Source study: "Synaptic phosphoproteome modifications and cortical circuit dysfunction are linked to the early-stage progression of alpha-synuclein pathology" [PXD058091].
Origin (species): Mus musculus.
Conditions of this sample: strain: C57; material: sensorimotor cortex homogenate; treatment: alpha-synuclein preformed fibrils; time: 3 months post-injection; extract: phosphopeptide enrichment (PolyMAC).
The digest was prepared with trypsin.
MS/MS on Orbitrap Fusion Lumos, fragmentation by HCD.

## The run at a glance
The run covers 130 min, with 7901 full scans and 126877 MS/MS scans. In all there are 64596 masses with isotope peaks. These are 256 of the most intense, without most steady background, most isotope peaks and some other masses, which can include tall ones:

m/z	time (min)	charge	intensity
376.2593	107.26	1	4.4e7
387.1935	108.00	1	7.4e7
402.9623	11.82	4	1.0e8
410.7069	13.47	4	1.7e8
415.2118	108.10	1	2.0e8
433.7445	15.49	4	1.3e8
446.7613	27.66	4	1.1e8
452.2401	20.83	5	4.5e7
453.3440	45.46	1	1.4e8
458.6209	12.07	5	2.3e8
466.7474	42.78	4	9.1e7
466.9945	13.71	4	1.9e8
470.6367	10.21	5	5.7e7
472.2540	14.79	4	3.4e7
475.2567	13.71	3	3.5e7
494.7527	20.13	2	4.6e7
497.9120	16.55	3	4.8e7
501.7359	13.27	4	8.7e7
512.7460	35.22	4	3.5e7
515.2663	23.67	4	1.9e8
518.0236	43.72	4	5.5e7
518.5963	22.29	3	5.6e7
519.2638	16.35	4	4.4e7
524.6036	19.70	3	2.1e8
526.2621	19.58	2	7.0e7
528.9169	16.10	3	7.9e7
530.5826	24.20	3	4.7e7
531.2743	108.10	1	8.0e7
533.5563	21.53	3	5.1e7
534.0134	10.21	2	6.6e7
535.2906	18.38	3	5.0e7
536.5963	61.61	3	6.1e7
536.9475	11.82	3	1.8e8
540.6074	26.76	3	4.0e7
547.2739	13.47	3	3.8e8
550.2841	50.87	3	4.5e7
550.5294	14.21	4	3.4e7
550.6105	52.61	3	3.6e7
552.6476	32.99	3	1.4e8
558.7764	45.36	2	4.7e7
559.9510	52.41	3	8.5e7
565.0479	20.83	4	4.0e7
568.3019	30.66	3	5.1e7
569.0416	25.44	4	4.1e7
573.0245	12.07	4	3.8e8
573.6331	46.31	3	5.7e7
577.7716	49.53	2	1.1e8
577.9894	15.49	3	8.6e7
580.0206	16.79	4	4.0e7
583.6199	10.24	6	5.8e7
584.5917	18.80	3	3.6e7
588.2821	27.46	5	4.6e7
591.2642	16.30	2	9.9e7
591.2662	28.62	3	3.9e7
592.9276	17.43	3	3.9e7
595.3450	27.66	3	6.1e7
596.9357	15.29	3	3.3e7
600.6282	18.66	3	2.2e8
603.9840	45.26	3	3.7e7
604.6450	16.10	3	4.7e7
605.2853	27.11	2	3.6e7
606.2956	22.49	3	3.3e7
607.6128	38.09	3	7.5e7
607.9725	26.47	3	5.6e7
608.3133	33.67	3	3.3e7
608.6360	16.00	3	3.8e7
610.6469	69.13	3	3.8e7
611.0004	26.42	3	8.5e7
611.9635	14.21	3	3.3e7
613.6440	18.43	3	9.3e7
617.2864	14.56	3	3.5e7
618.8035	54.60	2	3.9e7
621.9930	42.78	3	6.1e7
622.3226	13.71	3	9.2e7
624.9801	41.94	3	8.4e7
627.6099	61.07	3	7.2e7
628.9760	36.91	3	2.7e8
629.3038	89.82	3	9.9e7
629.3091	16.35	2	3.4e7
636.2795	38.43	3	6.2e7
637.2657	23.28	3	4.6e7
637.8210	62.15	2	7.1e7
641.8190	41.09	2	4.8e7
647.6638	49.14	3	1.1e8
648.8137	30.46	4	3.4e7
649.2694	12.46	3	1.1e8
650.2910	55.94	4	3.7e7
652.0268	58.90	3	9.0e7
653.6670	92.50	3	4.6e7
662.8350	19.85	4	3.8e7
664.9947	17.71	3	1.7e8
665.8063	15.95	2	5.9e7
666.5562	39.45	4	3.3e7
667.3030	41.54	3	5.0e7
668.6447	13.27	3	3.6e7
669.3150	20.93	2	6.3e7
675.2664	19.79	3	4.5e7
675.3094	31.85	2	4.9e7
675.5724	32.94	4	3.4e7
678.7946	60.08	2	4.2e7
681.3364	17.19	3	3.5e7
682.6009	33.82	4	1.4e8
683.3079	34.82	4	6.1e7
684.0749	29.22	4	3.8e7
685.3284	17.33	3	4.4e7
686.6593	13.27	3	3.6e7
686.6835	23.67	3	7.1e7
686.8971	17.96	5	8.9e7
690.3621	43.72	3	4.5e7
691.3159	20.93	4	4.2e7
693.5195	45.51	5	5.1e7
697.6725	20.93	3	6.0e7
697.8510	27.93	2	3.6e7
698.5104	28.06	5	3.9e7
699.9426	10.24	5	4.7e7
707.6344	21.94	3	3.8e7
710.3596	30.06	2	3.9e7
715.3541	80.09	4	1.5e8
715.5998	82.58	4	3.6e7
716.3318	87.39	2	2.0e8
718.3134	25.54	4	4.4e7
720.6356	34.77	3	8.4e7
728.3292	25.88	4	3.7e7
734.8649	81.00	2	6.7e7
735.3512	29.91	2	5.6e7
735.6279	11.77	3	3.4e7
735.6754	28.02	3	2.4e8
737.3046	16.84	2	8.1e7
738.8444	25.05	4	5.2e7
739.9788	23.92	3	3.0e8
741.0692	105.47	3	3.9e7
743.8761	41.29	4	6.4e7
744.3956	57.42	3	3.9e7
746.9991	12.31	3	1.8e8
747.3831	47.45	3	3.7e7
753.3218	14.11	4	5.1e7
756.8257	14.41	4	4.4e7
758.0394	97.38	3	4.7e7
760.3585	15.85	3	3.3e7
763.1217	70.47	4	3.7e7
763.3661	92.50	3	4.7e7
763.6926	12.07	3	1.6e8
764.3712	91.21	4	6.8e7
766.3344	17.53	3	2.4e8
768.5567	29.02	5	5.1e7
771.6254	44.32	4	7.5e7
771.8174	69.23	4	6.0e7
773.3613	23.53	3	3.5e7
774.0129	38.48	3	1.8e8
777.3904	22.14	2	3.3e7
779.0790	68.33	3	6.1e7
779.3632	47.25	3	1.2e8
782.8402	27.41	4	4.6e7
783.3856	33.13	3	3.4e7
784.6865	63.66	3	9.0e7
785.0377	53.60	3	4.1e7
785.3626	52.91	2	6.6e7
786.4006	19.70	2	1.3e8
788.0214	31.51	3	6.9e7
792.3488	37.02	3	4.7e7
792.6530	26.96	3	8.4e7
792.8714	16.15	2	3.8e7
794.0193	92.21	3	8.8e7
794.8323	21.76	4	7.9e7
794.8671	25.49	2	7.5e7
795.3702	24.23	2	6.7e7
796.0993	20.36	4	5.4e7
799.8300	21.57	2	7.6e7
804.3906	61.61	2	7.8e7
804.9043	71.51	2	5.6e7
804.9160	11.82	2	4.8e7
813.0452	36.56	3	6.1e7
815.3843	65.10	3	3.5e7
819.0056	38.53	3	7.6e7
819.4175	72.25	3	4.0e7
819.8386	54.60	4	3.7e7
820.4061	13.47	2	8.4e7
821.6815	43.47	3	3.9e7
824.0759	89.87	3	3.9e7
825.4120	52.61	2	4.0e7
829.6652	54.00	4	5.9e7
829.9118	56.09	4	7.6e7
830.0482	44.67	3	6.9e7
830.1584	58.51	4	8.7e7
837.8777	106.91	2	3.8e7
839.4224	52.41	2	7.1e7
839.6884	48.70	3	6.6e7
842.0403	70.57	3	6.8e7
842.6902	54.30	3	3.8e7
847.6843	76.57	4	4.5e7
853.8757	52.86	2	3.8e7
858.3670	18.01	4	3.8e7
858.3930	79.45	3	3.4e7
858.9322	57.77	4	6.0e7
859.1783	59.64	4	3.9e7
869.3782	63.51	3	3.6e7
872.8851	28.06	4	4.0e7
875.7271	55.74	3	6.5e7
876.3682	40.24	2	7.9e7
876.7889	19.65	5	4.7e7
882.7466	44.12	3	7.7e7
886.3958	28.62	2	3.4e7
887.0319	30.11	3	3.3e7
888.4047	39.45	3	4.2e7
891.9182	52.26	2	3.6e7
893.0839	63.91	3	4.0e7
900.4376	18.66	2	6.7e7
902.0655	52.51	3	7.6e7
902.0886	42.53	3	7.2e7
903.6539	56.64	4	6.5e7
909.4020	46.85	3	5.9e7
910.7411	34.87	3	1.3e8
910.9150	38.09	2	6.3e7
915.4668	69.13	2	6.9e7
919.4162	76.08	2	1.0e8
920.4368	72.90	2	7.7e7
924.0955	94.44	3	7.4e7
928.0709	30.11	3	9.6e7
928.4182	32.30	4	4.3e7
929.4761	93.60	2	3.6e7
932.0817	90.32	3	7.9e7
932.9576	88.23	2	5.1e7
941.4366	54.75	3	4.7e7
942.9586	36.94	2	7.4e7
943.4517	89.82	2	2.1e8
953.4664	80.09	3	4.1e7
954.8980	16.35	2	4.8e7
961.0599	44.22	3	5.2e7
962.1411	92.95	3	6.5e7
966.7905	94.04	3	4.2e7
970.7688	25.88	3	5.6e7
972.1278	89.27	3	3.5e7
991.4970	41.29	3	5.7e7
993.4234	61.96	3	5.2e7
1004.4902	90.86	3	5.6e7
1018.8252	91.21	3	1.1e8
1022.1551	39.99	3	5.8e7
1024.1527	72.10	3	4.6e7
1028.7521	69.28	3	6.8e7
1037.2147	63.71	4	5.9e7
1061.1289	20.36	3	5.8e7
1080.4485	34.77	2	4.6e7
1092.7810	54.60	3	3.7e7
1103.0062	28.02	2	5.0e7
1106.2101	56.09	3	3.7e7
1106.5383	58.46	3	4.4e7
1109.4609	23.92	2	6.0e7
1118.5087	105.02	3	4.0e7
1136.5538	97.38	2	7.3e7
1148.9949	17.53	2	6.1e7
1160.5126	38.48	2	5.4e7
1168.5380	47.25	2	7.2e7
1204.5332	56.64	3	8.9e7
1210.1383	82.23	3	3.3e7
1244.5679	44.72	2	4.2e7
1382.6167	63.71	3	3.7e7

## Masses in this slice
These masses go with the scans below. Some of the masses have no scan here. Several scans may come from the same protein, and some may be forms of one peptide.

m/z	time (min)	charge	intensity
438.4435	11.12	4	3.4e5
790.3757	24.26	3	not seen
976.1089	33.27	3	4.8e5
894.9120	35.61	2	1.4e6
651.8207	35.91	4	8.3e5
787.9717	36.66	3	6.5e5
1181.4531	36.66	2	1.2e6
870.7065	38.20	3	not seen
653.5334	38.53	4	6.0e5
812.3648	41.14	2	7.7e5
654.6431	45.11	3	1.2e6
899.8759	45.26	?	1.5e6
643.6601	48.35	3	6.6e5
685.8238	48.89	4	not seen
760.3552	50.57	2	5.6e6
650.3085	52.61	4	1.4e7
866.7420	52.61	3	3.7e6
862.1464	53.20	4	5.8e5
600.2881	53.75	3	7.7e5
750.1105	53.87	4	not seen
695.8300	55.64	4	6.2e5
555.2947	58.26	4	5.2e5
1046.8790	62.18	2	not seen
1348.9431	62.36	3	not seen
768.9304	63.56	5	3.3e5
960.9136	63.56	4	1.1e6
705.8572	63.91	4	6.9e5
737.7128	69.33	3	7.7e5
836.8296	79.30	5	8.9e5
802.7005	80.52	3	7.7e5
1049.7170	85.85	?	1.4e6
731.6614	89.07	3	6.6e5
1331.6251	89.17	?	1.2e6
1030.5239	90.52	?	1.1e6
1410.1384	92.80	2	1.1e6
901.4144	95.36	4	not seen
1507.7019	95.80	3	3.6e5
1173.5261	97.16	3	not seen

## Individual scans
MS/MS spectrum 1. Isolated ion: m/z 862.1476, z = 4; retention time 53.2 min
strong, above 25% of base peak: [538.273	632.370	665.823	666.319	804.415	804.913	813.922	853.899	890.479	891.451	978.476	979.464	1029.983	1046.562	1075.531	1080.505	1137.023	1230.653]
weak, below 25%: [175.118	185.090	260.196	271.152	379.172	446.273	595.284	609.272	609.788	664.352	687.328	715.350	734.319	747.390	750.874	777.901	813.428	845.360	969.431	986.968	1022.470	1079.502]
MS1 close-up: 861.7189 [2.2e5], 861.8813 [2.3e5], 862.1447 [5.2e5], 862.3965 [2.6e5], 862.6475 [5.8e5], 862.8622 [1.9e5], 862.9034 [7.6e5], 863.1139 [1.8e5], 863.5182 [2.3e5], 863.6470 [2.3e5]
Candidates:
1. NRPVS(ph)QPTSFALHHAASC(cam)DVDPSSGDSVSLAR, more likely than not
2. NRPVSQPTS(ph)FALHHAASC(cam)DVDPSSGDSVSLAR, less likely
The peaks do not settle the modification site.
From: Calmodulin-regulated spectrin-associated protein 1 (Camsap1, A2AHC3)
Matched peaks under the best match: y11 at 1075.53 | y9 at 891.45 | y10 at 978.48 | b19-98(2+) at 1029.98 | b21-98(2+) at 1137.02 | y8 at 804.42 | y11(2+) at 538.27 | y6 at 632.37 | b15-17(2+) at 853.90 | b2 at 271.15 | b20-98(2+) at 1079.50 | y1 at 175.12 | int(PS) at 185.09 | b6-98 at 664.35 | y7 at 747.39 | y4 at 446.27 | b14-98(2+) at 777.90 | b15-98(2+) at 813.43

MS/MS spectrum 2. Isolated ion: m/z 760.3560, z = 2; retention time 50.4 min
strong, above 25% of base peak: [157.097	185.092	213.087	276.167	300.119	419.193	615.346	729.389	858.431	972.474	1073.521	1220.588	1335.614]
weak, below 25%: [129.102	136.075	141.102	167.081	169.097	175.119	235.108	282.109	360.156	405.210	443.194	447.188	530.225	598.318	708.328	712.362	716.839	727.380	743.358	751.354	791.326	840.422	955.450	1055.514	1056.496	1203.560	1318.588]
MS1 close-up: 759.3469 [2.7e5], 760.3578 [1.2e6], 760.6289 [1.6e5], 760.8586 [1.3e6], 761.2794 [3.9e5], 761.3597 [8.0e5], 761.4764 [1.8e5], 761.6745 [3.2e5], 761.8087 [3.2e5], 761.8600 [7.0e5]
Candidates:
1. SPDFTNENPLETR, almost certain
From: Sodium/potassium-transporting ATPase subunit alpha-1 (Atp1a1, Q8VDN2)
Matched peaks: y9 at 1073.52 | y8 at 972.47 | b3 at 300.12 | y5 at 615.35 | y6 at 729.39 | y11 at 1335.61 | int(PD) at 213.09 | y10 at 1220.59 | y2 at 276.17 | a2 at 157.10 | y7 at 858.43 | a4 at 419.19 | b2 at 185.09 | y1 at 175.12 | b3-18 at 282.11 | y3 at 405.21 | int(PDF) at 360.16 | b4 at 447.19 | y9-17 at 1056.50 | y5-17 at 598.32 | y6-17 at 712.36 | y12(2+) at 716.84 | b5-18 at 530.23 | parent-18(2+) at 751.35 | y9-18 at 1055.51 | y8-17 at 955.45 | y11-17 at 1318.59 | b7 at 791.33 | b2-18 at 167.08 | y7-18 at 840.42 | y12-17(2+) at 708.33 | y10-17 at 1203.56

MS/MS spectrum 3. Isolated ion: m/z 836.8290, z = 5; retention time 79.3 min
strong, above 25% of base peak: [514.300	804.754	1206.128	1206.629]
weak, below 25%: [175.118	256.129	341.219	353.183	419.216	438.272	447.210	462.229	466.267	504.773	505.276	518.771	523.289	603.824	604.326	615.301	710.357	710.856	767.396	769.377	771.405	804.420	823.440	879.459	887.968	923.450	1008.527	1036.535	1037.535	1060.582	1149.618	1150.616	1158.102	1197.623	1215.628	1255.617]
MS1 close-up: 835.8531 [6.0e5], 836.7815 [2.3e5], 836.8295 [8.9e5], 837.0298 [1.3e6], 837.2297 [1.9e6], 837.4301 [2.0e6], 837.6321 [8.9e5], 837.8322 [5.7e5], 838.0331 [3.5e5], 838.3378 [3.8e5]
Candidates:
1. ATHHPAPGPGLLGPPSAIPGLQNQQLLGERVEEHS(ph)PLER, highly likely
From: Voltage-dependent L-type calcium channel subunit beta-3 (Cacnb3, P54285)
Matched peaks: b13 at 1206.63 | y4 at 514.30 | y21-98(2+) at 1206.13 | b10(2+) at 462.23 | b11(2+) at 518.77 | b6 at 615.30 | b10 at 923.45 | int(PPSAI) at 466.27 | b12 isotope at 1150.62 | b11 isotope at 1037.54 | b4 at 447.21 | y17-98(2+) at 1008.53 | int(PSA) at 256.13 | b11 at 1036.54 | b13(2+) isotope at 604.33 | y1 at 175.12 | y14-98(2+) at 823.44 | int(PPSA) at 353.18 | b12 at 1149.62 | b13(2+) at 603.82 | b8 at 769.38 | int(PGLLG) at 438.27 | y12-98(2+) isotope at 710.86 | y12-98(2+) at 710.36 | int(PSAIPG) at 523.29 | int(GLLG) at 341.22 | a4 at 419.22

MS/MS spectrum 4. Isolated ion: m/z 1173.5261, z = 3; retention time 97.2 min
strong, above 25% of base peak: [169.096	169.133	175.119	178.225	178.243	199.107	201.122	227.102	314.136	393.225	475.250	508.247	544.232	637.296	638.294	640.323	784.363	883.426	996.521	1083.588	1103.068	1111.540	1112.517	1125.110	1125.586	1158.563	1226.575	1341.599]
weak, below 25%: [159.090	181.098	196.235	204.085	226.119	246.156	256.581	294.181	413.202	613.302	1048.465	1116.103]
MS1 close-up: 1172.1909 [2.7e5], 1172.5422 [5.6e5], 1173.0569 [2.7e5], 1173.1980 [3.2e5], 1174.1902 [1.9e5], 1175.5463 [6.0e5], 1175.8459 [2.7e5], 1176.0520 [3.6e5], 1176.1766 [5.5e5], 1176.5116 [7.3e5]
Candidates:
1. EVPESET(ph)PVDTNLIELDTNDDDIVFEDFAR picked at isotope +1, about even
2. EVPES(ph)ETPVDTNLIELDTNDDDIVFEDFAR picked at isotope +1, less likely
The peaks do not settle the modification site.
From: Beta-arrestin-1 (Arrb1, Q8BWG8), if the peptide is right
Matched peaks under the best match: y6 at 784.36 | y7 at 883.43 | y3 at 393.23 | int(PE) at 227.10 | y4 at 508.25 | a2 at 201.12 | y1 at 175.12 | y11 at 1341.60 | int(PE-28) at 199.11 | y8 at 996.52 | y9 at 1111.54 | y5 isotope at 638.29 | int(PES) at 314.14 | y10 at 1226.58 | y5 at 637.30 | int(VPES) at 413.20 | y2 at 246.16

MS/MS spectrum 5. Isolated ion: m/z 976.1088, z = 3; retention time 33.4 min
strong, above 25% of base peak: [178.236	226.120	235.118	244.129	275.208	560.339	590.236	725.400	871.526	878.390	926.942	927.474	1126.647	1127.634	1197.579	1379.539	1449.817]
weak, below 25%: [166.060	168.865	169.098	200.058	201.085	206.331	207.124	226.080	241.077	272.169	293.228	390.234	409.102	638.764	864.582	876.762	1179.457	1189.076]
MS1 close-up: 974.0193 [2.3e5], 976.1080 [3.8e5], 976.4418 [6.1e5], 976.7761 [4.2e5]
Candidates:
1. AEPHSEDDSRDAS(ph)PPEPASPTIGLDKK, more likely than not
2. AEPHSEDDS(ph)RDASPPEPASPTIGLDKK, less likely
3. AEPHS(ph)EDDSRDASPPEPASPTIGLDKK, less likely
The peaks do not settle the modification site.
From: Sterile alpha motif domain-containing protein 14 (Samd14, Q8K070)
Matched peaks under the best match: y11 at 1126.65 | y23-98(2+) at 1197.58 | y8 at 871.53 | y14(2+) at 725.40 | y5 at 560.34 | b13-98 at 1379.54 | y2 at 275.21 | y3 at 390.23 | b2 at 201.09

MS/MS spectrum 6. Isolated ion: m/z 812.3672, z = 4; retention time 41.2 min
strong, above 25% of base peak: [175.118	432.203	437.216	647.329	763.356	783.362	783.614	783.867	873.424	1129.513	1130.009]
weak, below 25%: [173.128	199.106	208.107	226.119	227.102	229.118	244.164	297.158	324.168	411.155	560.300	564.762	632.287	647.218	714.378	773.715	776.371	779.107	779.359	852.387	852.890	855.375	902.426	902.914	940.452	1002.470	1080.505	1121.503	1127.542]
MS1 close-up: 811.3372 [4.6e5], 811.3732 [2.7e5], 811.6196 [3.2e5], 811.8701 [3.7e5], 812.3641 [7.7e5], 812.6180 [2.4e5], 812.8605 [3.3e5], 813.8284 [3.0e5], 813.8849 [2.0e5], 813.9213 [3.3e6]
Candidates:
1. QPSDSSIDKYVTRDEVAEAS(ph)DPESKPC(cam)R, less likely
2. QPSDSS(ph)IDKYVTRDEVAEASDPESKPC(cam)R, less likely
3. QPSDS(ph)SIDKYVTRDEVAEASDPESKPC(cam)R, less likely
4. QPS(ph)DSSIDKYVTRDEVAEASDPESKPC(cam)R, less likely
The peaks do not settle the modification site.
From: Huntingtin (Htt, P42859), if the peptide is right
Matched peaks under the best match: y7(2+) at 437.22 | y5 at 647.33 | y7 at 873.42 | y3 at 432.20 | y1 at 175.12 | y6 at 776.37 | b18-17(2+) at 1002.47 | b10 at 1121.50 | int(PE) at 227.10 | int(PE-28) at 199.11 | y5(2+) at 324.17 | b15-17(2+) at 852.89 | b2 at 226.12 | b16-17(2+) at 902.43 | b2-18 at 208.11 | b4-17 at 411.16 | int(ID) at 229.12 | y10-98(2+) at 564.76 | y4 at 560.30

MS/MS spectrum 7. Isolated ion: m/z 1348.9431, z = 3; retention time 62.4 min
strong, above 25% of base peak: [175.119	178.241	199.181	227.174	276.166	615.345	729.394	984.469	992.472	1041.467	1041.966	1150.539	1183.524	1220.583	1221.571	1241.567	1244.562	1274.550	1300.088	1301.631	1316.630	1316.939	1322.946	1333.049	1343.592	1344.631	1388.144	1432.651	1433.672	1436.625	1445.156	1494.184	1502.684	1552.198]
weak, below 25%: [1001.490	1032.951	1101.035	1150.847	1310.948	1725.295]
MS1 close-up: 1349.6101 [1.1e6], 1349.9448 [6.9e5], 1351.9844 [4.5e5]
Compared with scan 2, this peptide measures about 2525.11 Da heavier. Recurring here: that scan's y1, y2, y5, y6 and y10.
Candidates:
1. IISANGC(cam)KVDN(deam)SSLTGESEPQT(ph)RSPDFTNENPLETR, more likely than not
2. IISANGC(cam)KVDNSSLTGESEPQT(ph)RSPDFTN(deam)ENPLETR, less likely
3. IISANGC(cam)KVDNSSLTGESEPQ(deam)T(ph)RSPDFTNENPLETR, less likely
From: Sodium/potassium-transporting ATPase subunit alpha-1 (Atp1a1, Q8VDN2)
Matched peaks under the best match: y17-98(2+) at 992.47 | y10 at 1220.58 | a2 at 199.18 | y17(2+) isotope at 1041.97 | y28-98(2+) at 1552.20 | y2 at 276.17 | y13-17 at 1502.68 | y12 at 1432.65 | y26-98(2+) at 1445.16 | y25(2+) at 1436.63 | b2 at 227.17 | y6 at 729.39 | y1 at 175.12 | y17(2+) at 1041.47 | y5 at 615.35 | y17-17(2+) at 1032.95

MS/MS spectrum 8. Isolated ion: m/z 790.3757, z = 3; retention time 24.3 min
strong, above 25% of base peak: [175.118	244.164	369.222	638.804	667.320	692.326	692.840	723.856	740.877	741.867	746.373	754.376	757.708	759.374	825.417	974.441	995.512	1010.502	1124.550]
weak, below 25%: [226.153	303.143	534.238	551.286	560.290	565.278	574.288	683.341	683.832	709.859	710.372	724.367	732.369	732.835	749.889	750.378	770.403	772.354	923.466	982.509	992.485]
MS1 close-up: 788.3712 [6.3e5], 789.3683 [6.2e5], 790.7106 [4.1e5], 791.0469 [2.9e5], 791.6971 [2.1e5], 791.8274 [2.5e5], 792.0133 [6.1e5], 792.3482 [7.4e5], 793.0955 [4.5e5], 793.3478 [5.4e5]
Candidates:
1. YRPLHNAASHEGLAATSGS(ph)PPR, about even
2. YRPLHNAASHEGLAATS(ph)GSPPR, less likely
3. YRPLHNAASHEGLAAT(ph)SGSPPR, less likely
The peaks do not settle the modification site.
From: Sterile alpha motif domain-containing protein 14 (Samd14, Q8K070)
Matched peaks under the best match: y3 at 369.22 | b12(2+) at 667.32 | y1 at 175.12 | y11-98 at 995.51 | y9-98 at 825.42 | y8-98 at 754.38 | parent-98(3+) at 757.71 | b11(2+) at 638.80 | y12-98 at 1124.55 | b13(2+) at 723.86 | b9 at 1010.50 | b14(2+) at 759.37 | b2-17 at 303.14 | y7-98 at 683.34 | b9-18 at 992.49 | b10-18(2+) at 565.28 | b14-18(2+) at 750.38 | b10(2+) at 574.29 | a9 at 982.51 | b8 at 923.47

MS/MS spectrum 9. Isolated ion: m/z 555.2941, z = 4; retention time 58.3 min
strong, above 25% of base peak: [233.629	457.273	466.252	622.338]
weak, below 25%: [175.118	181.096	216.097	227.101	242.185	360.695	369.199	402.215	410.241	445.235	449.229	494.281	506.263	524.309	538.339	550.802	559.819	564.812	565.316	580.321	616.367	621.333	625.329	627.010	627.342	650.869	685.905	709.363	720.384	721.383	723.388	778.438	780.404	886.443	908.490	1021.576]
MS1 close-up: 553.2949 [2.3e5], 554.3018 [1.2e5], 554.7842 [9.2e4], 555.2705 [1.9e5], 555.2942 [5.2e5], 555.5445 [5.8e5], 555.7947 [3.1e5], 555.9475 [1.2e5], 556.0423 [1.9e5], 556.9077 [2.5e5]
Candidates:
1. IKAPVHFVEPLS(ph)PTGVPGHR, almost certain
From: Calmodulin-regulated spectrin-associated protein 1 (Camsap1, A2AHC3)
Matched peaks: y4 at 466.25 | y6 at 622.34 | y4(2+) at 233.63 | y7 at 723.39 | y1 at 175.12 | y9-98(2+) at 445.24 | b15-98(2+) at 778.44 | y3 at 369.20 | y5 at 565.32 | b12-98(2+) at 650.87 | b2 at 242.19 | b10(2+) at 559.82 | b11(2+) at 616.37 | b9 at 1021.58 | int(PVHFVE) at 709.36 | int(PVHFV) at 580.32 | int(EP) at 227.10 | y8-17(2+) at 402.22 | y4-17 at 449.23

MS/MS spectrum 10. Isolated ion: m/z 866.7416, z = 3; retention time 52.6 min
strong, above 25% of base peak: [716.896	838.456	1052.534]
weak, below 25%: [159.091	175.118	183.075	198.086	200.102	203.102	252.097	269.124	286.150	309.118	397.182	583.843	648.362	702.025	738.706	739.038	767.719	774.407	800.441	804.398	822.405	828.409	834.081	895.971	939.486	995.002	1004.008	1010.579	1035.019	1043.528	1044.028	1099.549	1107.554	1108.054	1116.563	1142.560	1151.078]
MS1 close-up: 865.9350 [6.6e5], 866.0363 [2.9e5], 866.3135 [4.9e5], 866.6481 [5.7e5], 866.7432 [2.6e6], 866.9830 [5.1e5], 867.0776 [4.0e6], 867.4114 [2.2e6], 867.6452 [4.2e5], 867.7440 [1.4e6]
Candidates:
1. AQS(ph)QPESDKDHERPLPALSWAR, almost certain
From: Membrane-associated phosphatidylinositol transfer protein 3 (Pitpnm3, Q3UHE1)
Matched peaks: y18(2+) at 1052.53 | y12(2+) at 716.90 | y14(2+) at 838.46 | y18-17(2+) at 1044.03 | y16(2+) at 939.49 | b3-98 at 269.12 | y9 at 1010.58 | parent-98(3+) at 834.08 | y19-17(2+) at 1108.05 | y18-18(2+) at 1043.53 | b2 at 200.10 | y17(2+) at 1004.01 | b2-17 at 183.08 | y19(2+) at 1116.56 | y20-98(2+) at 1151.08 | int(ER) at 286.15 | y7 at 800.44 | y1 at 175.12 | y13(2+) at 774.41 | b4-98 at 397.18 | y15(2+) at 895.97 | immonium W at 159.09 | y10(2+) at 583.84 | y11(2+) at 648.36 | y19-18(2+) at 1107.55 | y17-18(2+) at 995.00

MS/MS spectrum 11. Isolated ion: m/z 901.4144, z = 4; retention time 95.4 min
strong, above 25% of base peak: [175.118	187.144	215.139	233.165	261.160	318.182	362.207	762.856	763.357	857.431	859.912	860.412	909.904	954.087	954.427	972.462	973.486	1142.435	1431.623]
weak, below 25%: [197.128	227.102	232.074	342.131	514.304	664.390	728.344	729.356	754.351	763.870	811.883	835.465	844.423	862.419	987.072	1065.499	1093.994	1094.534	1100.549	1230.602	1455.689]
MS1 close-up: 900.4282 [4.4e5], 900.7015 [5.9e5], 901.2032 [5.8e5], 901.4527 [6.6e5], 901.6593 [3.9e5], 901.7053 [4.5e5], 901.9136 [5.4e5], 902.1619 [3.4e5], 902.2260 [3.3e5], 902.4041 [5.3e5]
Candidates:
1. TLFLGIPDENFEDHSAPPS(ph)PEEKDSGFFMLR, highly likely
From: Mitogen-activated protein kinase kinase kinase 5 (Map3k5, O35099)
Matched peaks: a2 at 187.14 | b2 at 215.14 | y7 at 857.43 | y15-98(2+) isotope at 860.41 | y8 at 972.46 | int(LF-28) at 233.17 | int(FLG) at 318.18 | y13-98(2+) isotope at 763.36 | b3 at 362.21 | y1 at 175.12 | y15-98(2+) at 859.91 | int(LF) at 261.16 | y13-98(2+) at 762.86 | b5-18 at 514.30 | y12(2+) at 728.34 | b11-17 at 1230.60 | int(PE) at 227.10 | b10 at 1100.55 | int(PDE) at 342.13 | y12 at 1455.69 | b2-18 at 197.13

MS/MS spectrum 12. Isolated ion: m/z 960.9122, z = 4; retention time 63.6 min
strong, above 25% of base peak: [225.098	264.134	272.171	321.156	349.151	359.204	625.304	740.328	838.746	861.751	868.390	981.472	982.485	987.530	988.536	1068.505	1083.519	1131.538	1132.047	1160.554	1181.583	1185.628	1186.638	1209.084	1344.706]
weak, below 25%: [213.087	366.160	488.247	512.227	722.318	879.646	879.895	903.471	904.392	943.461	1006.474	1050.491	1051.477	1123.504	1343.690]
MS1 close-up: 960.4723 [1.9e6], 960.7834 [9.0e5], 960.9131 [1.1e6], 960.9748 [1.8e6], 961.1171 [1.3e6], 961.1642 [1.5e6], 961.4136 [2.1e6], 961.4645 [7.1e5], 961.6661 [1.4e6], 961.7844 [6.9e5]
Candidates:
1. MPHSAS(ph)FPDVDTTSNYHAQDYGSALSLQDHESPR, about even
2. MPHS(ph)ASFPDVDTTSNYHAQDYGSALSLQDHESPR, less likely
The peaks do not settle the modification site.
From: Sorbin and SH3 domain-containing protein 2 (Sorbs2, Q3UTJ2), if the peptide is right
Matched peaks under the best match: y9 at 1068.51 | y5 at 625.30 | y6 at 740.33 | y7 at 868.39 | y2 at 272.17 | y8 at 981.47 | y3 at 359.20 | y10 at 1181.58 | b3 at 366.16 | y4 at 488.25 | y9-18 at 1050.49 | b10-98 at 1051.48 | y6-18 at 722.32

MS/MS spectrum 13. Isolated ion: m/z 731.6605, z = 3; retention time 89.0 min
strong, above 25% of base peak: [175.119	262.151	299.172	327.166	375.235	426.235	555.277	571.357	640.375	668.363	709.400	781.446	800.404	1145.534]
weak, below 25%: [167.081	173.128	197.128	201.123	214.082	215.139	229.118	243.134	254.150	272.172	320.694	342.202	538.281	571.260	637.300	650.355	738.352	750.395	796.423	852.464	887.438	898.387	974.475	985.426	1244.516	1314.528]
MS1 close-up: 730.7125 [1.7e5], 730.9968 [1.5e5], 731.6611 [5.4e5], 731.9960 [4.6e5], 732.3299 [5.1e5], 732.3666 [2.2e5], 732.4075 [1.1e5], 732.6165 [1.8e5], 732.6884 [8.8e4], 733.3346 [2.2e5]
Candidates:
1. SGS(ph)IVELLAGGGSSC(cam)S(ph)PVLSR, about even
2. S(ph)GSIVELLAGGGSSC(cam)S(ph)PVLSR, less likely
The peaks do not settle the modification site.
From: Huntingtin (Htt, P42859)
Matched peaks under the best match: y5 at 571.36 | y2 at 262.15 | b7-98 at 668.36 | y3 at 375.24 | b4-98 at 327.17 | y1 at 175.12 | b6-98 at 555.28 | y6-98 at 640.38 | b8-98 at 781.45 | b5-98 at 426.24 | y12-98 at 1145.53 | int(LAGG) at 299.17 | y7-98 at 800.40 | b3-98 at 214.08 | int(LS-28) at 173.13 | int(LS) at 201.12 | int(IVE) at 342.20 | y8 at 985.43 | y6 at 738.35 | y8-98 at 887.44 | int(VE) at 229.12 | int(EL) at 243.13 | y9-98 at 974.48 | y7 at 898.39 | y6-98(2+) at 320.69 | int(EL-28) at 215.14 | int(PV) at 197.13

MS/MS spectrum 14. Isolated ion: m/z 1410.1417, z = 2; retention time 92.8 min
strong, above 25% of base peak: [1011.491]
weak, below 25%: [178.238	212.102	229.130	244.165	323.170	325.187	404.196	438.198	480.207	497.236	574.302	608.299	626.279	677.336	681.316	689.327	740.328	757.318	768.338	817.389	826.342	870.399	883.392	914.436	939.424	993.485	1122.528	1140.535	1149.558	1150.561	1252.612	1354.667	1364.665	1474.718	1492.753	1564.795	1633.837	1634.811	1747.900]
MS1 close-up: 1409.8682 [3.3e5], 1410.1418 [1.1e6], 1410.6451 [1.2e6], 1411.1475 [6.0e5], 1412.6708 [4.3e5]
Candidates:
1. SMPNLGDEMLSPIT(ph)LEPPQN(deam)GLC(cam)PK, more likely than not
From: Sorbin and SH3 domain-containing protein 2 (Sorbs2, Q3UTJ2), if the peptide is right
Matched peaks: y9 at 1011.49 | y5 at 574.30 | int(PNLGD) at 497.24 | y2 at 244.17 | int(PN) at 212.10 | y8 at 914.44 | y6 at 689.33 | int(PPQN(deam)) at 438.20 | y10 at 1140.54 | y3 at 404.20 | y10-18 at 1122.53 | int(PPQN(deam)GL) at 608.30 | int(PNL) at 325.19 | int(PNLGDE) at 626.28 | y15-98 at 1633.84 | y7 at 817.39 | int(PPQ) at 323.17 | b8-18 at 826.34

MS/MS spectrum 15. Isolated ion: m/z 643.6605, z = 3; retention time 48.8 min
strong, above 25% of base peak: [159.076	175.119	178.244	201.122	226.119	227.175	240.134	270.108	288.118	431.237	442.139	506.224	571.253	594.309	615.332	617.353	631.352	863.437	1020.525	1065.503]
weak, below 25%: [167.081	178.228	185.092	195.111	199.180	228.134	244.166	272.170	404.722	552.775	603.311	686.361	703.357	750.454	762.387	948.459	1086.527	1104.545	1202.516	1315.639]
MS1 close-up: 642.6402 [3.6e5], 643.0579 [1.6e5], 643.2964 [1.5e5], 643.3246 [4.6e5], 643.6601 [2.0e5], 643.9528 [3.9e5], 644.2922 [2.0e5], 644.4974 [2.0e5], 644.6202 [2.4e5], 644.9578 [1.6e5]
Candidates: no reliable match

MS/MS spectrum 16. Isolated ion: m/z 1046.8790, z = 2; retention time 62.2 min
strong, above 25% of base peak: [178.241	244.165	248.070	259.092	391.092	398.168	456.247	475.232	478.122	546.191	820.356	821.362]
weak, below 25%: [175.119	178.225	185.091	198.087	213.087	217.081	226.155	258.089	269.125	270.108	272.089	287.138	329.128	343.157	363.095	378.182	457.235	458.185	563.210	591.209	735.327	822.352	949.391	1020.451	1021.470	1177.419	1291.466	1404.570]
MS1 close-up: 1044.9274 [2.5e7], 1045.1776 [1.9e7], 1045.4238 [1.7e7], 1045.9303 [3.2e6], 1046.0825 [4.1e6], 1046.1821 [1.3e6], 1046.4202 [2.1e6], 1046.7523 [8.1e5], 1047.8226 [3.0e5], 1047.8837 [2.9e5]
Candidates:
1. SC(cam)DDLLNDDC(cam)DS(ph)FPDPK, highly likely
From: Sorbin and SH3 domain-containing protein 2 (Sorbs2, Q3UTJ2)
Matched peaks: y2 at 244.17 | b2 at 248.07 | y4 at 456.25 | int(C(cam)DD) at 391.09 | b4 at 478.12 | b5 at 591.21 | a5 at 563.21 | y2-18 at 226.16 | int(LNDD) at 458.19 | y11-98 at 1291.47 | y12-98 at 1404.57 | b3 at 363.10

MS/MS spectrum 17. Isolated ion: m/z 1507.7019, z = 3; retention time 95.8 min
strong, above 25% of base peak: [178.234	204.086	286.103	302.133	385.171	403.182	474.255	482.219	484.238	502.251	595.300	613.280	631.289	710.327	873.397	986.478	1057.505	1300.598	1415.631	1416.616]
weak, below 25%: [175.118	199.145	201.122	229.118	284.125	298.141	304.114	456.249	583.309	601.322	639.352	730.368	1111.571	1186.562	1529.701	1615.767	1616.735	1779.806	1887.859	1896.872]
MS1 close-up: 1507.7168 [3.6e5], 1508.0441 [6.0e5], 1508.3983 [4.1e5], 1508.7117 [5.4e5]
Candidates: no reliable match

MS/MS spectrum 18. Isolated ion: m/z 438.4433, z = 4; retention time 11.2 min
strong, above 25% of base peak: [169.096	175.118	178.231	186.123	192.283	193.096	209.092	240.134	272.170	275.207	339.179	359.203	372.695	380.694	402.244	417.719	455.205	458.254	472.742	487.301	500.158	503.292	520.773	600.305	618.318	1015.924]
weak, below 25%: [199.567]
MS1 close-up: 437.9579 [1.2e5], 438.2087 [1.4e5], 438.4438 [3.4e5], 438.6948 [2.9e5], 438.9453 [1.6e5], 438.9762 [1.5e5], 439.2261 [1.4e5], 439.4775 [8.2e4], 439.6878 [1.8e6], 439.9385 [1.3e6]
Candidates:
1. HC(cam)DSIARS(ph)PC(cam)KSPR, highly likely
From: Serine/arginine-rich splicing factor 12 (Srsf12, Q8C8K3)
Matched peaks: y1 at 175.12 | y3 at 359.20 | y2 at 272.17 | y4 at 487.30 | y9-98(2+) at 520.77 | b4 at 500.16 | y6(2+) at 372.70 | b8-98(2+) at 455.21

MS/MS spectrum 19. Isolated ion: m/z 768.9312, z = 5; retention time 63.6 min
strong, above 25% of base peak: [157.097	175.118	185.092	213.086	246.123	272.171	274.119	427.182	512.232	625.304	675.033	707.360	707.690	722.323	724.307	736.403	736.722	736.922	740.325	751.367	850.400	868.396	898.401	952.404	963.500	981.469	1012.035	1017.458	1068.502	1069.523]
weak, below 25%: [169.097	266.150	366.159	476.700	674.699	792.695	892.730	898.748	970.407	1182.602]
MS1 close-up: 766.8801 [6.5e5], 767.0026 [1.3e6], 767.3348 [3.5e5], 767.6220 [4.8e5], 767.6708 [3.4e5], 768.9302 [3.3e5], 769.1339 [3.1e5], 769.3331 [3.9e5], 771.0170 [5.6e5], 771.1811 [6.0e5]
Candidates:
1. MPHSAS(ph)FPDVDTTSNYHAQDYGSALSLQDHESPR, less likely
2. MPHS(ph)ASFPDVDTTSNYHAQDYGSALSLQDHESPR, less likely
3. MPHSASFPDVDTTS(ph)NYHAQDYGSALSLQDHESPR, less likely
4. MPHSASFPDVDTTSNYHAQDY(ph)GSALSLQDHESPR, less likely
The peaks do not settle the modification site.
From: Sorbin and SH3 domain-containing protein 2 (Sorbs2, Q3UTJ2), if the peptide is right
Matched peaks under the best match: y6 at 740.33 | y2 at 272.17 | y7 at 868.40 | y9 at 1068.50 | b9-98 at 952.40 | y6-18 at 722.32 | y8 at 981.47 | y1 at 175.12 | y5 at 625.30 | int(PDVD) at 427.18 | b9-98(2+) at 476.70 | b3 at 366.16

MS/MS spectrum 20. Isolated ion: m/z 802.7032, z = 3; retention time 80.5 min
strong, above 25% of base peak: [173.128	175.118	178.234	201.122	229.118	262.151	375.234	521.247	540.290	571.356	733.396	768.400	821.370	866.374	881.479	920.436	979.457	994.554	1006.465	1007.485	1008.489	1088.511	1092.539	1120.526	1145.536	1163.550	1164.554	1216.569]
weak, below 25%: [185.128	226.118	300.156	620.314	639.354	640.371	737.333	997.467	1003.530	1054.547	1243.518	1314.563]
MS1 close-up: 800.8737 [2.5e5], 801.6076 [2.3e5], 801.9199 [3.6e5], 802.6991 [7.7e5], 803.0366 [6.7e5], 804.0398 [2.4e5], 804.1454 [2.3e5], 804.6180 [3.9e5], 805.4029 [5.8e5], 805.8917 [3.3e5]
Candidates:
1. GRSGS(ph)IVELLAGGGSSC(cam)S(ph)PVLSR, about even
2. GRS(ph)GSIVELLAGGGSSC(cam)S(ph)PVLSR, less likely
The peaks do not settle the modification site.
From: Huntingtin (Htt, P42859)
Matched peaks under the best match: b8 at 866.37 | y5 at 571.36 | b9 at 979.46 | b8-98 at 768.40 | b9-98 at 881.48 | y2 at 262.15 | y12-98 at 1145.54 | y1 at 175.12 | b6-98 at 540.29 | y3 at 375.23 | y13-98 at 1216.57 | int(LS) at 201.12 | int(LS-28) at 173.13 | b10-98 at 994.55 | y11-98 at 1088.51 | b10 at 1092.54 | int(VE) at 229.12 | int(LA) at 185.13 | b7-98 at 639.35 | y6-98 at 640.37 | y12 at 1243.52 | b7 at 737.33

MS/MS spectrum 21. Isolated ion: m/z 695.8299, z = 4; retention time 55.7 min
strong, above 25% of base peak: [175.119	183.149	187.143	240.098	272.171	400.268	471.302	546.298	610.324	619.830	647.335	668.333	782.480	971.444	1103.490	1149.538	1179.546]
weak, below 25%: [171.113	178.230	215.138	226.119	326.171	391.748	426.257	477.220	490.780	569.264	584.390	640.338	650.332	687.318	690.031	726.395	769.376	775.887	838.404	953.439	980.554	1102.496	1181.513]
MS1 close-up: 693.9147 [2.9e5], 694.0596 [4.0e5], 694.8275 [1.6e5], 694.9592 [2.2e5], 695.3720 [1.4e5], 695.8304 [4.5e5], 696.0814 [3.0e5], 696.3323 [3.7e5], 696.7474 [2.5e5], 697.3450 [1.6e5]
Candidates:
1. SGISHSVTSDMQTIEQES(ph)PTLAKPR picked at isotope +1, almost certain
From: ADP-ribosylation factor GTPase-activating protein 3 (Arfgap3, Q9D8S3)
Matched peaks: b10 at 971.44 | y2 at 272.17 | b7 at 668.33 | y7 at 782.48 | y4 at 471.30 | y3 at 400.27 | int(TI-28) at 187.14 | y1 at 175.12 | b11 isotope at 1103.49 | y20(2+) at 1149.54 | y13-98(2+) at 726.40 | b11 at 1102.50 | b8 at 769.38 | b9-18 at 838.40 | y8-98(2+) at 426.26 | b6 at 569.26 | y9-98 at 980.55 | b22-18(2+) at 1181.51 | y5 at 584.39 | int(TI) at 215.14 | b10-18 at 953.44 | int(GI) at 171.11 | b10-18(2+) at 477.22 | a7 at 640.34 | y9-98(2+) at 490.78 | y7(2+) at 391.75 | b7-18 at 650.33

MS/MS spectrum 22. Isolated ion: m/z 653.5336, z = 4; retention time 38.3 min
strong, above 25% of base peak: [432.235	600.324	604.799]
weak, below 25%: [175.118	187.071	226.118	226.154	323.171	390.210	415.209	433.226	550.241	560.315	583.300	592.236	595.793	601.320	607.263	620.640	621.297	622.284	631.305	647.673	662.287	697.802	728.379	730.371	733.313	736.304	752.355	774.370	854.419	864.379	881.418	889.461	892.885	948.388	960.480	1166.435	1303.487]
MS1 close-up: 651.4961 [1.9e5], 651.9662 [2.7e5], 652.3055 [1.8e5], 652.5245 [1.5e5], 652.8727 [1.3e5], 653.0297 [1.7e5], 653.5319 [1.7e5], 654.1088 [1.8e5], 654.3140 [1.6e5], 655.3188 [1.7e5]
Candidates:
1. QRFPAQGS(ph)IEIHEDGEEGC(cam)SQR picked at isotope +1, almost certain
From: Membrane-associated phosphatidylinositol transfer protein 3 (Pitpnm3, Q3UHE1)
Matched peaks: b5 at 600.32 | b3 at 432.24 | y3 at 390.21 | y5 at 607.26 | y16-98(2+) at 892.89 | y10 at 1166.44 | y1 at 175.12 | y4 at 550.24 | y6 at 736.30 | int(GE) at 187.07 | b6 at 728.38 | b15-18(2+) at 864.38 | y11 at 1303.49 | b3-17 at 415.21 | b5-17 at 583.30 | b8-98 at 854.42

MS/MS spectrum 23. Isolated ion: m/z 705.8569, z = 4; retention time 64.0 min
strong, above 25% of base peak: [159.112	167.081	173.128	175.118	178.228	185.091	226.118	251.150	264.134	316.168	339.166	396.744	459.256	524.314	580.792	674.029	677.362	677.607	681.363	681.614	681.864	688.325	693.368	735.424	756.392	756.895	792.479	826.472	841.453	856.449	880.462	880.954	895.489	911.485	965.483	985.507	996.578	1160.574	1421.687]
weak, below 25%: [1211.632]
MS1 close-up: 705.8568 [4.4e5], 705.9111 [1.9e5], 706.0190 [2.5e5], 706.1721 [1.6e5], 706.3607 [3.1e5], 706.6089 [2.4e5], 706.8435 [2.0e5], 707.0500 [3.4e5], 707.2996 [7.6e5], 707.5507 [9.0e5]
Candidates:
1. S(ph)ISKDSLASNIIHLTPQNQPHPSAGK, about even
2. SISKDS(ph)LASNIIHLTPQNQPHPSAGK, less likely
3. SIS(ph)KDSLASNIIHLTPQNQPHPSAGK, less likely
The peaks do not settle the modification site.
From: Calmodulin-regulated spectrin-associated protein 1 (Camsap1, A2AHC3), if the peptide is right
Matched peaks under the best match: y5 at 459.26 | parent-98(4+) 2nd isotope at 681.86 | y7 at 693.37 | parent-98(4+) isotope at 681.61 | y11(2+) at 580.79 | parent-98(4+) at 681.36 | y14(2+) isotope at 756.90 | y14(2+) at 756.39 | y11 at 1160.57 | b10-98 at 985.51

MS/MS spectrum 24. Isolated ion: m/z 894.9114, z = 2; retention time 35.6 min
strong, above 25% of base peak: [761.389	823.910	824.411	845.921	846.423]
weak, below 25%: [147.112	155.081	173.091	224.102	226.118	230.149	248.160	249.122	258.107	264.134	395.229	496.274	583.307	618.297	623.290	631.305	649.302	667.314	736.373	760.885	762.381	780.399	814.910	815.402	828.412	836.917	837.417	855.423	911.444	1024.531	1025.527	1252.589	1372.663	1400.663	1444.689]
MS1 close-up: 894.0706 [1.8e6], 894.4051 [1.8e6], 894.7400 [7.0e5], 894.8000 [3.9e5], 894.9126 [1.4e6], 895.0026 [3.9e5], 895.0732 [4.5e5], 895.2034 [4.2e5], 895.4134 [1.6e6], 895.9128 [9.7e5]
Candidates:
1. TS(ph)PGRADLPGSSSTFTK, more likely than not
2. T(ph)SPGRADLPGSSSTFTK, less likely
The peaks do not settle the modification site.
From: Sorbin and SH3 domain-containing protein 2 (Sorbs2, Q3UTJ2)
Matched peaks under the best match: y15(2+) isotope at 761.39 | parent-98(2+) at 845.92 | y2 at 248.16 | y9 at 911.44 | y15(2+) at 760.89 | y3 at 395.23 | y1 at 147.11 | y10 isotope at 1025.53 | b7-98 at 667.31 | y10 at 1024.53 | b8-98 at 780.40 | y2-18 at 230.15 | y5 at 583.31 | y4 at 496.27

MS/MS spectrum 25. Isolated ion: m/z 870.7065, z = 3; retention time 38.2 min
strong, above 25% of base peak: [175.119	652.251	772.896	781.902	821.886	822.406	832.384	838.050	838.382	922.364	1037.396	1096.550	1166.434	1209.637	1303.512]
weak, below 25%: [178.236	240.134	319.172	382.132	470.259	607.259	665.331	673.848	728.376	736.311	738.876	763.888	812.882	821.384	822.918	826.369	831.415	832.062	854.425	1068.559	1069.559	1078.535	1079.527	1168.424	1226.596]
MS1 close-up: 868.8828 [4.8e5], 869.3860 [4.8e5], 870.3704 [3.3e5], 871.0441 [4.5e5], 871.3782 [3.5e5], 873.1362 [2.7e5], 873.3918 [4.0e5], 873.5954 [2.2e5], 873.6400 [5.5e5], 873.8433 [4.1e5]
Candidates:
1. QRFPAQGS(ph)IEIHEDGEEGC(cam)SQR, highly likely
From: Membrane-associated phosphatidylinositol transfer protein 3 (Pitpnm3, Q3UHE1)
Matched peaks: parent-98(3+) isotope at 838.38 | y10 at 1166.43 | y9 at 1037.40 | b10-98 at 1096.55 | y8 at 922.36 | parent-98(3+) at 838.05 | y11(2+) at 652.25 | b11-98 at 1209.64 | y11 at 1303.51 | y1 at 175.12 | y6 at 736.31 | y5 at 607.26 | b6 at 728.38 | b8-98 at 854.43 | b12-98(2+) at 673.85 | int(HED) at 382.13

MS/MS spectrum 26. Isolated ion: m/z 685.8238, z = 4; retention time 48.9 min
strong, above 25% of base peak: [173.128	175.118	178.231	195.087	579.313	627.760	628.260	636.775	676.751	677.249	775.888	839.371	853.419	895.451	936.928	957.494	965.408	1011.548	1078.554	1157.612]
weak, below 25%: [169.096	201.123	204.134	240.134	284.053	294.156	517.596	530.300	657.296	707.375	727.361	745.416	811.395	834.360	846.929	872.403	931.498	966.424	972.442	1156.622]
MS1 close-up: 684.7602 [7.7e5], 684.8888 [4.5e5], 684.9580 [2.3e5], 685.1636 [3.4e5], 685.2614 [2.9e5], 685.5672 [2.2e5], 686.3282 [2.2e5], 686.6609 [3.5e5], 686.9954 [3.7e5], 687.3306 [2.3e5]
Candidates: unknown

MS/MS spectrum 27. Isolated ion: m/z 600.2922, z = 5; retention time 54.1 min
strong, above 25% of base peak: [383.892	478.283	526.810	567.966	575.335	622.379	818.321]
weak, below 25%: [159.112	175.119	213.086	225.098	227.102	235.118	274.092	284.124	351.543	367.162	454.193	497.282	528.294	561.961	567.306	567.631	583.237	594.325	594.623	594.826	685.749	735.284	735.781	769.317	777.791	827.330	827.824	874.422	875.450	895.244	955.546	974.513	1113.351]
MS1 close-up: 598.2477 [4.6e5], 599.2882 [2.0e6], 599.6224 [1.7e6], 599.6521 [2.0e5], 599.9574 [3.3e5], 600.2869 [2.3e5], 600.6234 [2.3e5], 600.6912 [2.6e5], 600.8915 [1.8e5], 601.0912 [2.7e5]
Candidates:
1. SHS(ph)DNGTDAFKEVPSPVPPPHVPPRPR, less likely
2. SHSDNGTDAFKEVPS(ph)PVPPPHVPPRPR, less likely
3. SHSDNGT(ph)DAFKEVPSPVPPPHVPPRPR, less likely
The peaks do not settle the modification site.
From: Sorbin and SH3 domain-containing protein 2 (Sorbs2, Q3UTJ2), if the peptide is right
Matched peaks under the best match: y10(2+) at 575.34 | y9(2+) at 526.81 | b15-17(2+) at 818.32 | y5 at 622.38 | y8(2+) at 478.28 | y10(3+) at 383.89 | y9(3+) at 351.54 | b2 at 225.10 | int(PH) at 235.12 | y1 at 175.12 | int(PPPHV) at 528.29

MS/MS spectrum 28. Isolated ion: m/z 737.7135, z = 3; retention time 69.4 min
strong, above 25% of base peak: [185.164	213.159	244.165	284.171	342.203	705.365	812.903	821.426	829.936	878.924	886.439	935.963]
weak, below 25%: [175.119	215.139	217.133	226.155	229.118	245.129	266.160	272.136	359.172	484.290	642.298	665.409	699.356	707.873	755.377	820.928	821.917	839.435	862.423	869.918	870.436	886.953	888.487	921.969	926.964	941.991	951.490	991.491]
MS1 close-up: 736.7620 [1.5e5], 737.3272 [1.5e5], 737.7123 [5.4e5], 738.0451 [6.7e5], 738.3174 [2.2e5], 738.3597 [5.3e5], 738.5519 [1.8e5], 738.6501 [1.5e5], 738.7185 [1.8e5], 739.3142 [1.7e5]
Candidates:
1. IVEIPFNS(ph)TNKYQLSIHK, about even
2. IVEIPFNST(ph)NKYQLSIHK, less likely
The peaks do not settle the modification site.
From: Sodium/potassium-transporting ATPase subunit alpha-1 (Atp1a1, Q8VDN2)
Matched peaks under the best match: a2 at 185.16 | y14-98(2+) at 829.94 | b2 at 213.16 | b3 at 342.20 | y14(2+) at 878.92 | y2 at 284.17 | int(VE) at 229.12 | y12-98(2+) at 707.87 | y2-18 at 266.16 | y4 at 484.29 | y7 at 888.49 | int(PF-28) at 217.13 | int(PFN) at 359.17 | y14-18(2+) at 869.92 | int(PF) at 245.13

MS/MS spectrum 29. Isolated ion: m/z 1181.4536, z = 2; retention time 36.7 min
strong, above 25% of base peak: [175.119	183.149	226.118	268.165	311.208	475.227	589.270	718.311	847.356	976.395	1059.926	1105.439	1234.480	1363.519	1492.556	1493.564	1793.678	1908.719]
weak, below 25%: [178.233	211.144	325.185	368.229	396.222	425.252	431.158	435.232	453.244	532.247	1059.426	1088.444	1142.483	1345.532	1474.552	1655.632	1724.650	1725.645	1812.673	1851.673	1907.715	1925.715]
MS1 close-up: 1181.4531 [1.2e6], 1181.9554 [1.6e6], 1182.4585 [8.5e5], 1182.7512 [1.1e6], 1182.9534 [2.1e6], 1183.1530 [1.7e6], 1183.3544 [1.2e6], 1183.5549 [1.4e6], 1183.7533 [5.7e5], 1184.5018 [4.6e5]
Candidates:
1. AGPLGGSS(ph)YEEEEEEEGGGGGER, highly likely
2. AGPLGGS(ph)SYEEEEEEEGGGGGER, less likely
The peaks do not settle the modification site.
From: Nectin-1 (Nectin1, Q9JKF6)
Matched peaks under the best match: y7 at 589.27 | b3 at 226.12 | y13 at 1363.52 | y8 at 718.31 | y10 at 976.40 | y11 at 1105.44 | int(PL-28) at 183.15 | y9 at 847.36 | y12 at 1234.48 | y14 isotope at 1493.56 | y14 at 1492.56 | y1 at 175.12 | int(GPL) at 268.17 | y5 at 475.23 | y16-98 isotope at 1725.65 | y6 at 532.25 | a6 at 425.25 | int(GPLG) at 325.19 | y15 at 1655.63 | y19-98 at 1925.72 | y16-98 at 1724.65 | int(PL) at 211.14 | b5 at 396.22 | b6 at 453.24 | a5 at 368.23 | b6-18 at 435.23 | y14-18 at 1474.55

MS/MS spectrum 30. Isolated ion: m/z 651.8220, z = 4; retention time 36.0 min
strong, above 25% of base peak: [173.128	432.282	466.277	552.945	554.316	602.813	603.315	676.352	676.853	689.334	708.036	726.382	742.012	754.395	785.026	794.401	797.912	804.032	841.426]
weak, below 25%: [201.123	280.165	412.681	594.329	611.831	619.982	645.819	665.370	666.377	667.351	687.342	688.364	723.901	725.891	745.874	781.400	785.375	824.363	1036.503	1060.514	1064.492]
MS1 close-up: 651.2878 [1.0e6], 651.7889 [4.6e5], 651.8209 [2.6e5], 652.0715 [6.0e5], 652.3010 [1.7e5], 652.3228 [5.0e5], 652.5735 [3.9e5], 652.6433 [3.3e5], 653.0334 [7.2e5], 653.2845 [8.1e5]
Candidates:
1. LSKS(ph)NVDVSSGVEDEDPKRPLPR, more likely than not
2. LS(ph)KSNVDVSSGVEDEDPKRPLPR, less likely
The peaks do not settle the modification site.
From: Membrane-associated phosphatidylinositol transfer protein 3 (Pitpnm3, Q3UHE1)
Matched peaks under the best match: y7(2+) at 432.28 | y10-17(2+) at 603.32 | y11(2+) isotope at 676.85 | y13(2+) at 754.40 | y11(2+) at 676.35 | y15(2+) at 841.43 | y14(2+) at 797.91 | y9(2+) at 554.32 | b7-98 at 726.38 | a2 at 173.13 | y10(2+) at 611.83 | b7 at 824.36 | y11-18(2+) at 667.35 | b2 at 201.12 | y12(2+) at 725.89 | b7(2+) at 412.68

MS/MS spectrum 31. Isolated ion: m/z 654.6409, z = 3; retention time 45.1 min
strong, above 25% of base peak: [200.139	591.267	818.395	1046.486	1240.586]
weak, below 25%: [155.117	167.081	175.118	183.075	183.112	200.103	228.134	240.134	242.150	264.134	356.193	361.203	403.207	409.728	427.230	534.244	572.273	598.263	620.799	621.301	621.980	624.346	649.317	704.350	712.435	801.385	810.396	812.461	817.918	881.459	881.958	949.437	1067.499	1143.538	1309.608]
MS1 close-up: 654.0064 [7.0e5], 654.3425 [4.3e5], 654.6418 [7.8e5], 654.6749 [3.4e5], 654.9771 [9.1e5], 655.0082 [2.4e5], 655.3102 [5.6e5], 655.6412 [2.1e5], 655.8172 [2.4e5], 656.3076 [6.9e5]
Candidates:
1. NIQAKS(ph)PPPMNLGMNNR, almost certain
From: Myocyte-specific enhancer factor 2C (Mef2c, Q8CFN5)
Matched peaks: a2 at 200.14 | y5 at 591.27 | y7 at 818.40 | y9 at 1046.49 | y11 at 1240.59 | b2 at 228.13 | y6 at 704.35 | y8 at 949.44 | y1 at 175.12 | y12-98 at 1309.61 | y11(2+) isotope at 621.30 | y10(2+) at 572.27 | b3 at 356.19 | y10 at 1143.54 | b7-98(2+) at 361.20 | y11(2+) at 620.80 | y4 at 534.24 | int(QA) at 200.10 | parent-98(3+) at 621.98 | b6-98 at 624.35 | b8-98(2+) at 409.73 | int(IQ) at 242.15 | y3 at 403.21 | b4 at 427.23

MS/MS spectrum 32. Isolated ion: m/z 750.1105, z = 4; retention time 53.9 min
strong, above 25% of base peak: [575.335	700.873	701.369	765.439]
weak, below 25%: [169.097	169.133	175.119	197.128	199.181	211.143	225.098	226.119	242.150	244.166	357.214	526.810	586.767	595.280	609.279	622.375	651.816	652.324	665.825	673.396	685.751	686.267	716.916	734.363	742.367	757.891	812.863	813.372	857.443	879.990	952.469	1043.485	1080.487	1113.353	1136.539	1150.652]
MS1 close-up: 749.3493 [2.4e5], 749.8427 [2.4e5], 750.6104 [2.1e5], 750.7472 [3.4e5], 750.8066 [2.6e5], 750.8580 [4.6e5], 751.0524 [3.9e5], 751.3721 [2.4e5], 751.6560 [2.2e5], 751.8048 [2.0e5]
Candidates:
1. SHS(ph)DNGTDAFKEVPSPVPPPHVPPRPR, more likely than not
2. SHSDNGT(ph)DAFKEVPSPVPPPHVPPRPR, less likely
The peaks do not settle the modification site.
From: Sorbin and SH3 domain-containing protein 2 (Sorbs2, Q3UTJ2)
Matched peaks under the best match: y14(2+) at 765.44 | y10(2+) at 575.34 | b2 at 225.10 | y1 at 175.12 | y5 at 622.38 | y9(2+) at 526.81 | y12(2+) at 673.40 | int(KEV) at 357.21 | y13(2+) at 716.92

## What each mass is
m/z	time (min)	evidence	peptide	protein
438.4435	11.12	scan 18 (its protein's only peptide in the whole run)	HC(cam)DSIARS(ph)PC(cam)KSPR	Srsf12 (rests on one peptide)
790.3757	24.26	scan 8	YRPLHNAASHEGLAATSGS(ph)PPR (site uncertain)	Samd14
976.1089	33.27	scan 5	AEPHSEDDSRDAS(ph)PPEPASPTIGLDKK (site uncertain)	Samd14
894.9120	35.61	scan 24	TS(ph)PGRADLPGSSSTFTK (site uncertain)	Sorbs2
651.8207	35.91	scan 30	LSKS(ph)NVDVSSGVEDEDPKRPLPR (site uncertain)	Pitpnm3
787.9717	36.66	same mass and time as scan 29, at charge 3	AGPLGGSS(ph)YEEEEEEEGGGGGER (site uncertain)	Nectin1
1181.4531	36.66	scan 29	AGPLGGSS(ph)YEEEEEEEGGGGGER (site uncertain)	Nectin1
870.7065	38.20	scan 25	QRFPAQGS(ph)IEIHEDGEEGC(cam)SQR	Pitpnm3
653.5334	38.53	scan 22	QRFPAQGS(ph)IEIHEDGEEGC(cam)SQR picked at isotope +1	Pitpnm3
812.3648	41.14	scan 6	QPSDSSIDKYVTRDEVAEAS(ph)DPESKPC(cam)R (only a guess)	Htt, if the peptide is right
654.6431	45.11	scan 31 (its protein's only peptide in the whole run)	NIQAKS(ph)PPPMNLGMNNR	Mef2c (rests on one peptide)
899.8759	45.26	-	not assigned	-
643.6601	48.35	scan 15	not assigned	-
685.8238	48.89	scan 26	not assigned	-
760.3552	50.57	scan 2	SPDFTNENPLETR	Atp1a1
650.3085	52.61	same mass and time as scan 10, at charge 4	AQS(ph)QPESDKDHERPLPALSWAR	Pitpnm3
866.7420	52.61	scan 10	AQS(ph)QPESDKDHERPLPALSWAR	Pitpnm3
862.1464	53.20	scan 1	NRPVS(ph)QPTSFALHHAASC(cam)DVDPSSGDSVSLAR (site uncertain)	Camsap1
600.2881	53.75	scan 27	SHS(ph)DNGTDAFKEVPSPVPPPHVPPRPR (only a guess)	Sorbs2, if the peptide is right
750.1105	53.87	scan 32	SHS(ph)DNGTDAFKEVPSPVPPPHVPPRPR (site uncertain)	Sorbs2
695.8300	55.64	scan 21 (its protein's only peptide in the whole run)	SGISHSVTSDMQTIEQES(ph)PTLAKPR picked at isotope +1	Arfgap3 (rests on one peptide)
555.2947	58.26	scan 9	IKAPVHFVEPLS(ph)PTGVPGHR	Camsap1
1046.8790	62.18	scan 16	SC(cam)DDLLNDDC(cam)DS(ph)FPDPK	Sorbs2
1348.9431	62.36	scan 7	IISANGC(cam)KVDN(deam)SSLTGESEPQT(ph)RSPDFTNENPLETR (uncertain)	Atp1a1
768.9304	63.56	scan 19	MPHSAS(ph)FPDVDTTSNYHAQDYGSALSLQDHESPR (only a guess)	Sorbs2, if the peptide is right
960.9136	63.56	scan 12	MPHSAS(ph)FPDVDTTSNYHAQDYGSALSLQDHESPR (only a guess)	Sorbs2, if the peptide is right
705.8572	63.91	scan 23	S(ph)ISKDSLASNIIHLTPQNQPHPSAGK (only a guess)	Camsap1, if the peptide is right
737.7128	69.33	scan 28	IVEIPFNS(ph)TNKYQLSIHK (site uncertain)	Atp1a1
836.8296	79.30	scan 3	ATHHPAPGPGLLGPPSAIPGLQNQQLLGERVEEHS(ph)PLER	Cacnb3
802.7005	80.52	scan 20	GRSGS(ph)IVELLAGGGSSC(cam)S(ph)PVLSR (site uncertain)	Htt
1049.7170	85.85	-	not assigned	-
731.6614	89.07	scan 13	SGS(ph)IVELLAGGGSSC(cam)S(ph)PVLSR (site uncertain)	Htt
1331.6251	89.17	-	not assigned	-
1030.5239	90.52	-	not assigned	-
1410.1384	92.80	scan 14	SMPNLGDEMLSPIT(ph)LEPPQN(deam)GLC(cam)PK (uncertain)	Sorbs2, if the peptide is right
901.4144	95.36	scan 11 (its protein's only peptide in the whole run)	TLFLGIPDENFEDHSAPPS(ph)PEEKDSGFFMLR	Map3k5 (rests on one peptide)
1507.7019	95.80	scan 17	not assigned	-
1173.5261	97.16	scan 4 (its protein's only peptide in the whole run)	EVPESET(ph)PVDTNLIELDTNDDDIVFEDFAR picked at isotope +1 (uncertain)	Arrb1, if the peptide is right (rests on one peptide)

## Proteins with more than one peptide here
- Scans 1 and 9: 2 peptides of Calmodulin-regulated spectrin-associated protein 1 (Camsap1, A2AHC3). These scans cover residues 465-496 and 1058-1077 of its 1581 residues. Scan 23 may belong here too.
- Scans 2, 7 and 28: 3 peptides of Sodium/potassium-transporting ATPase subunit alpha-1 (Atp1a1, Q8VDN2). These scans cover residues 205-240 and 477-494 of its 1023 residues.
- Scans 5 and 8: 2 peptides of Sterile alpha motif domain-containing protein 14 (Samd14, Q8K070). These scans cover residues 122-143 and 161-187 of its 417 residues.
- Scans 10, 22, 25 and 30: 3 peptides of Membrane-associated phosphatidylinositol transfer protein 3 (Pitpnm3, Q3UHE1). These scans cover residues 102-123, 318-340 and 944-965 of its 974 residues.
- Scans 13 and 20: 2 peptides of Huntingtin (Htt, P42859). These scans cover residues 394-416 of its 3119 residues. Scan 6 may belong here too.
- Scans 16, 24 and 32: 3 peptides of Sorbin and SH3 domain-containing protein 2 (Sorbs2, Q3UTJ2). These scans cover residues 237-263, 357-373 and 463-479 of its 1180 residues. Scans 12, 14, 19 and 27 may belong here too.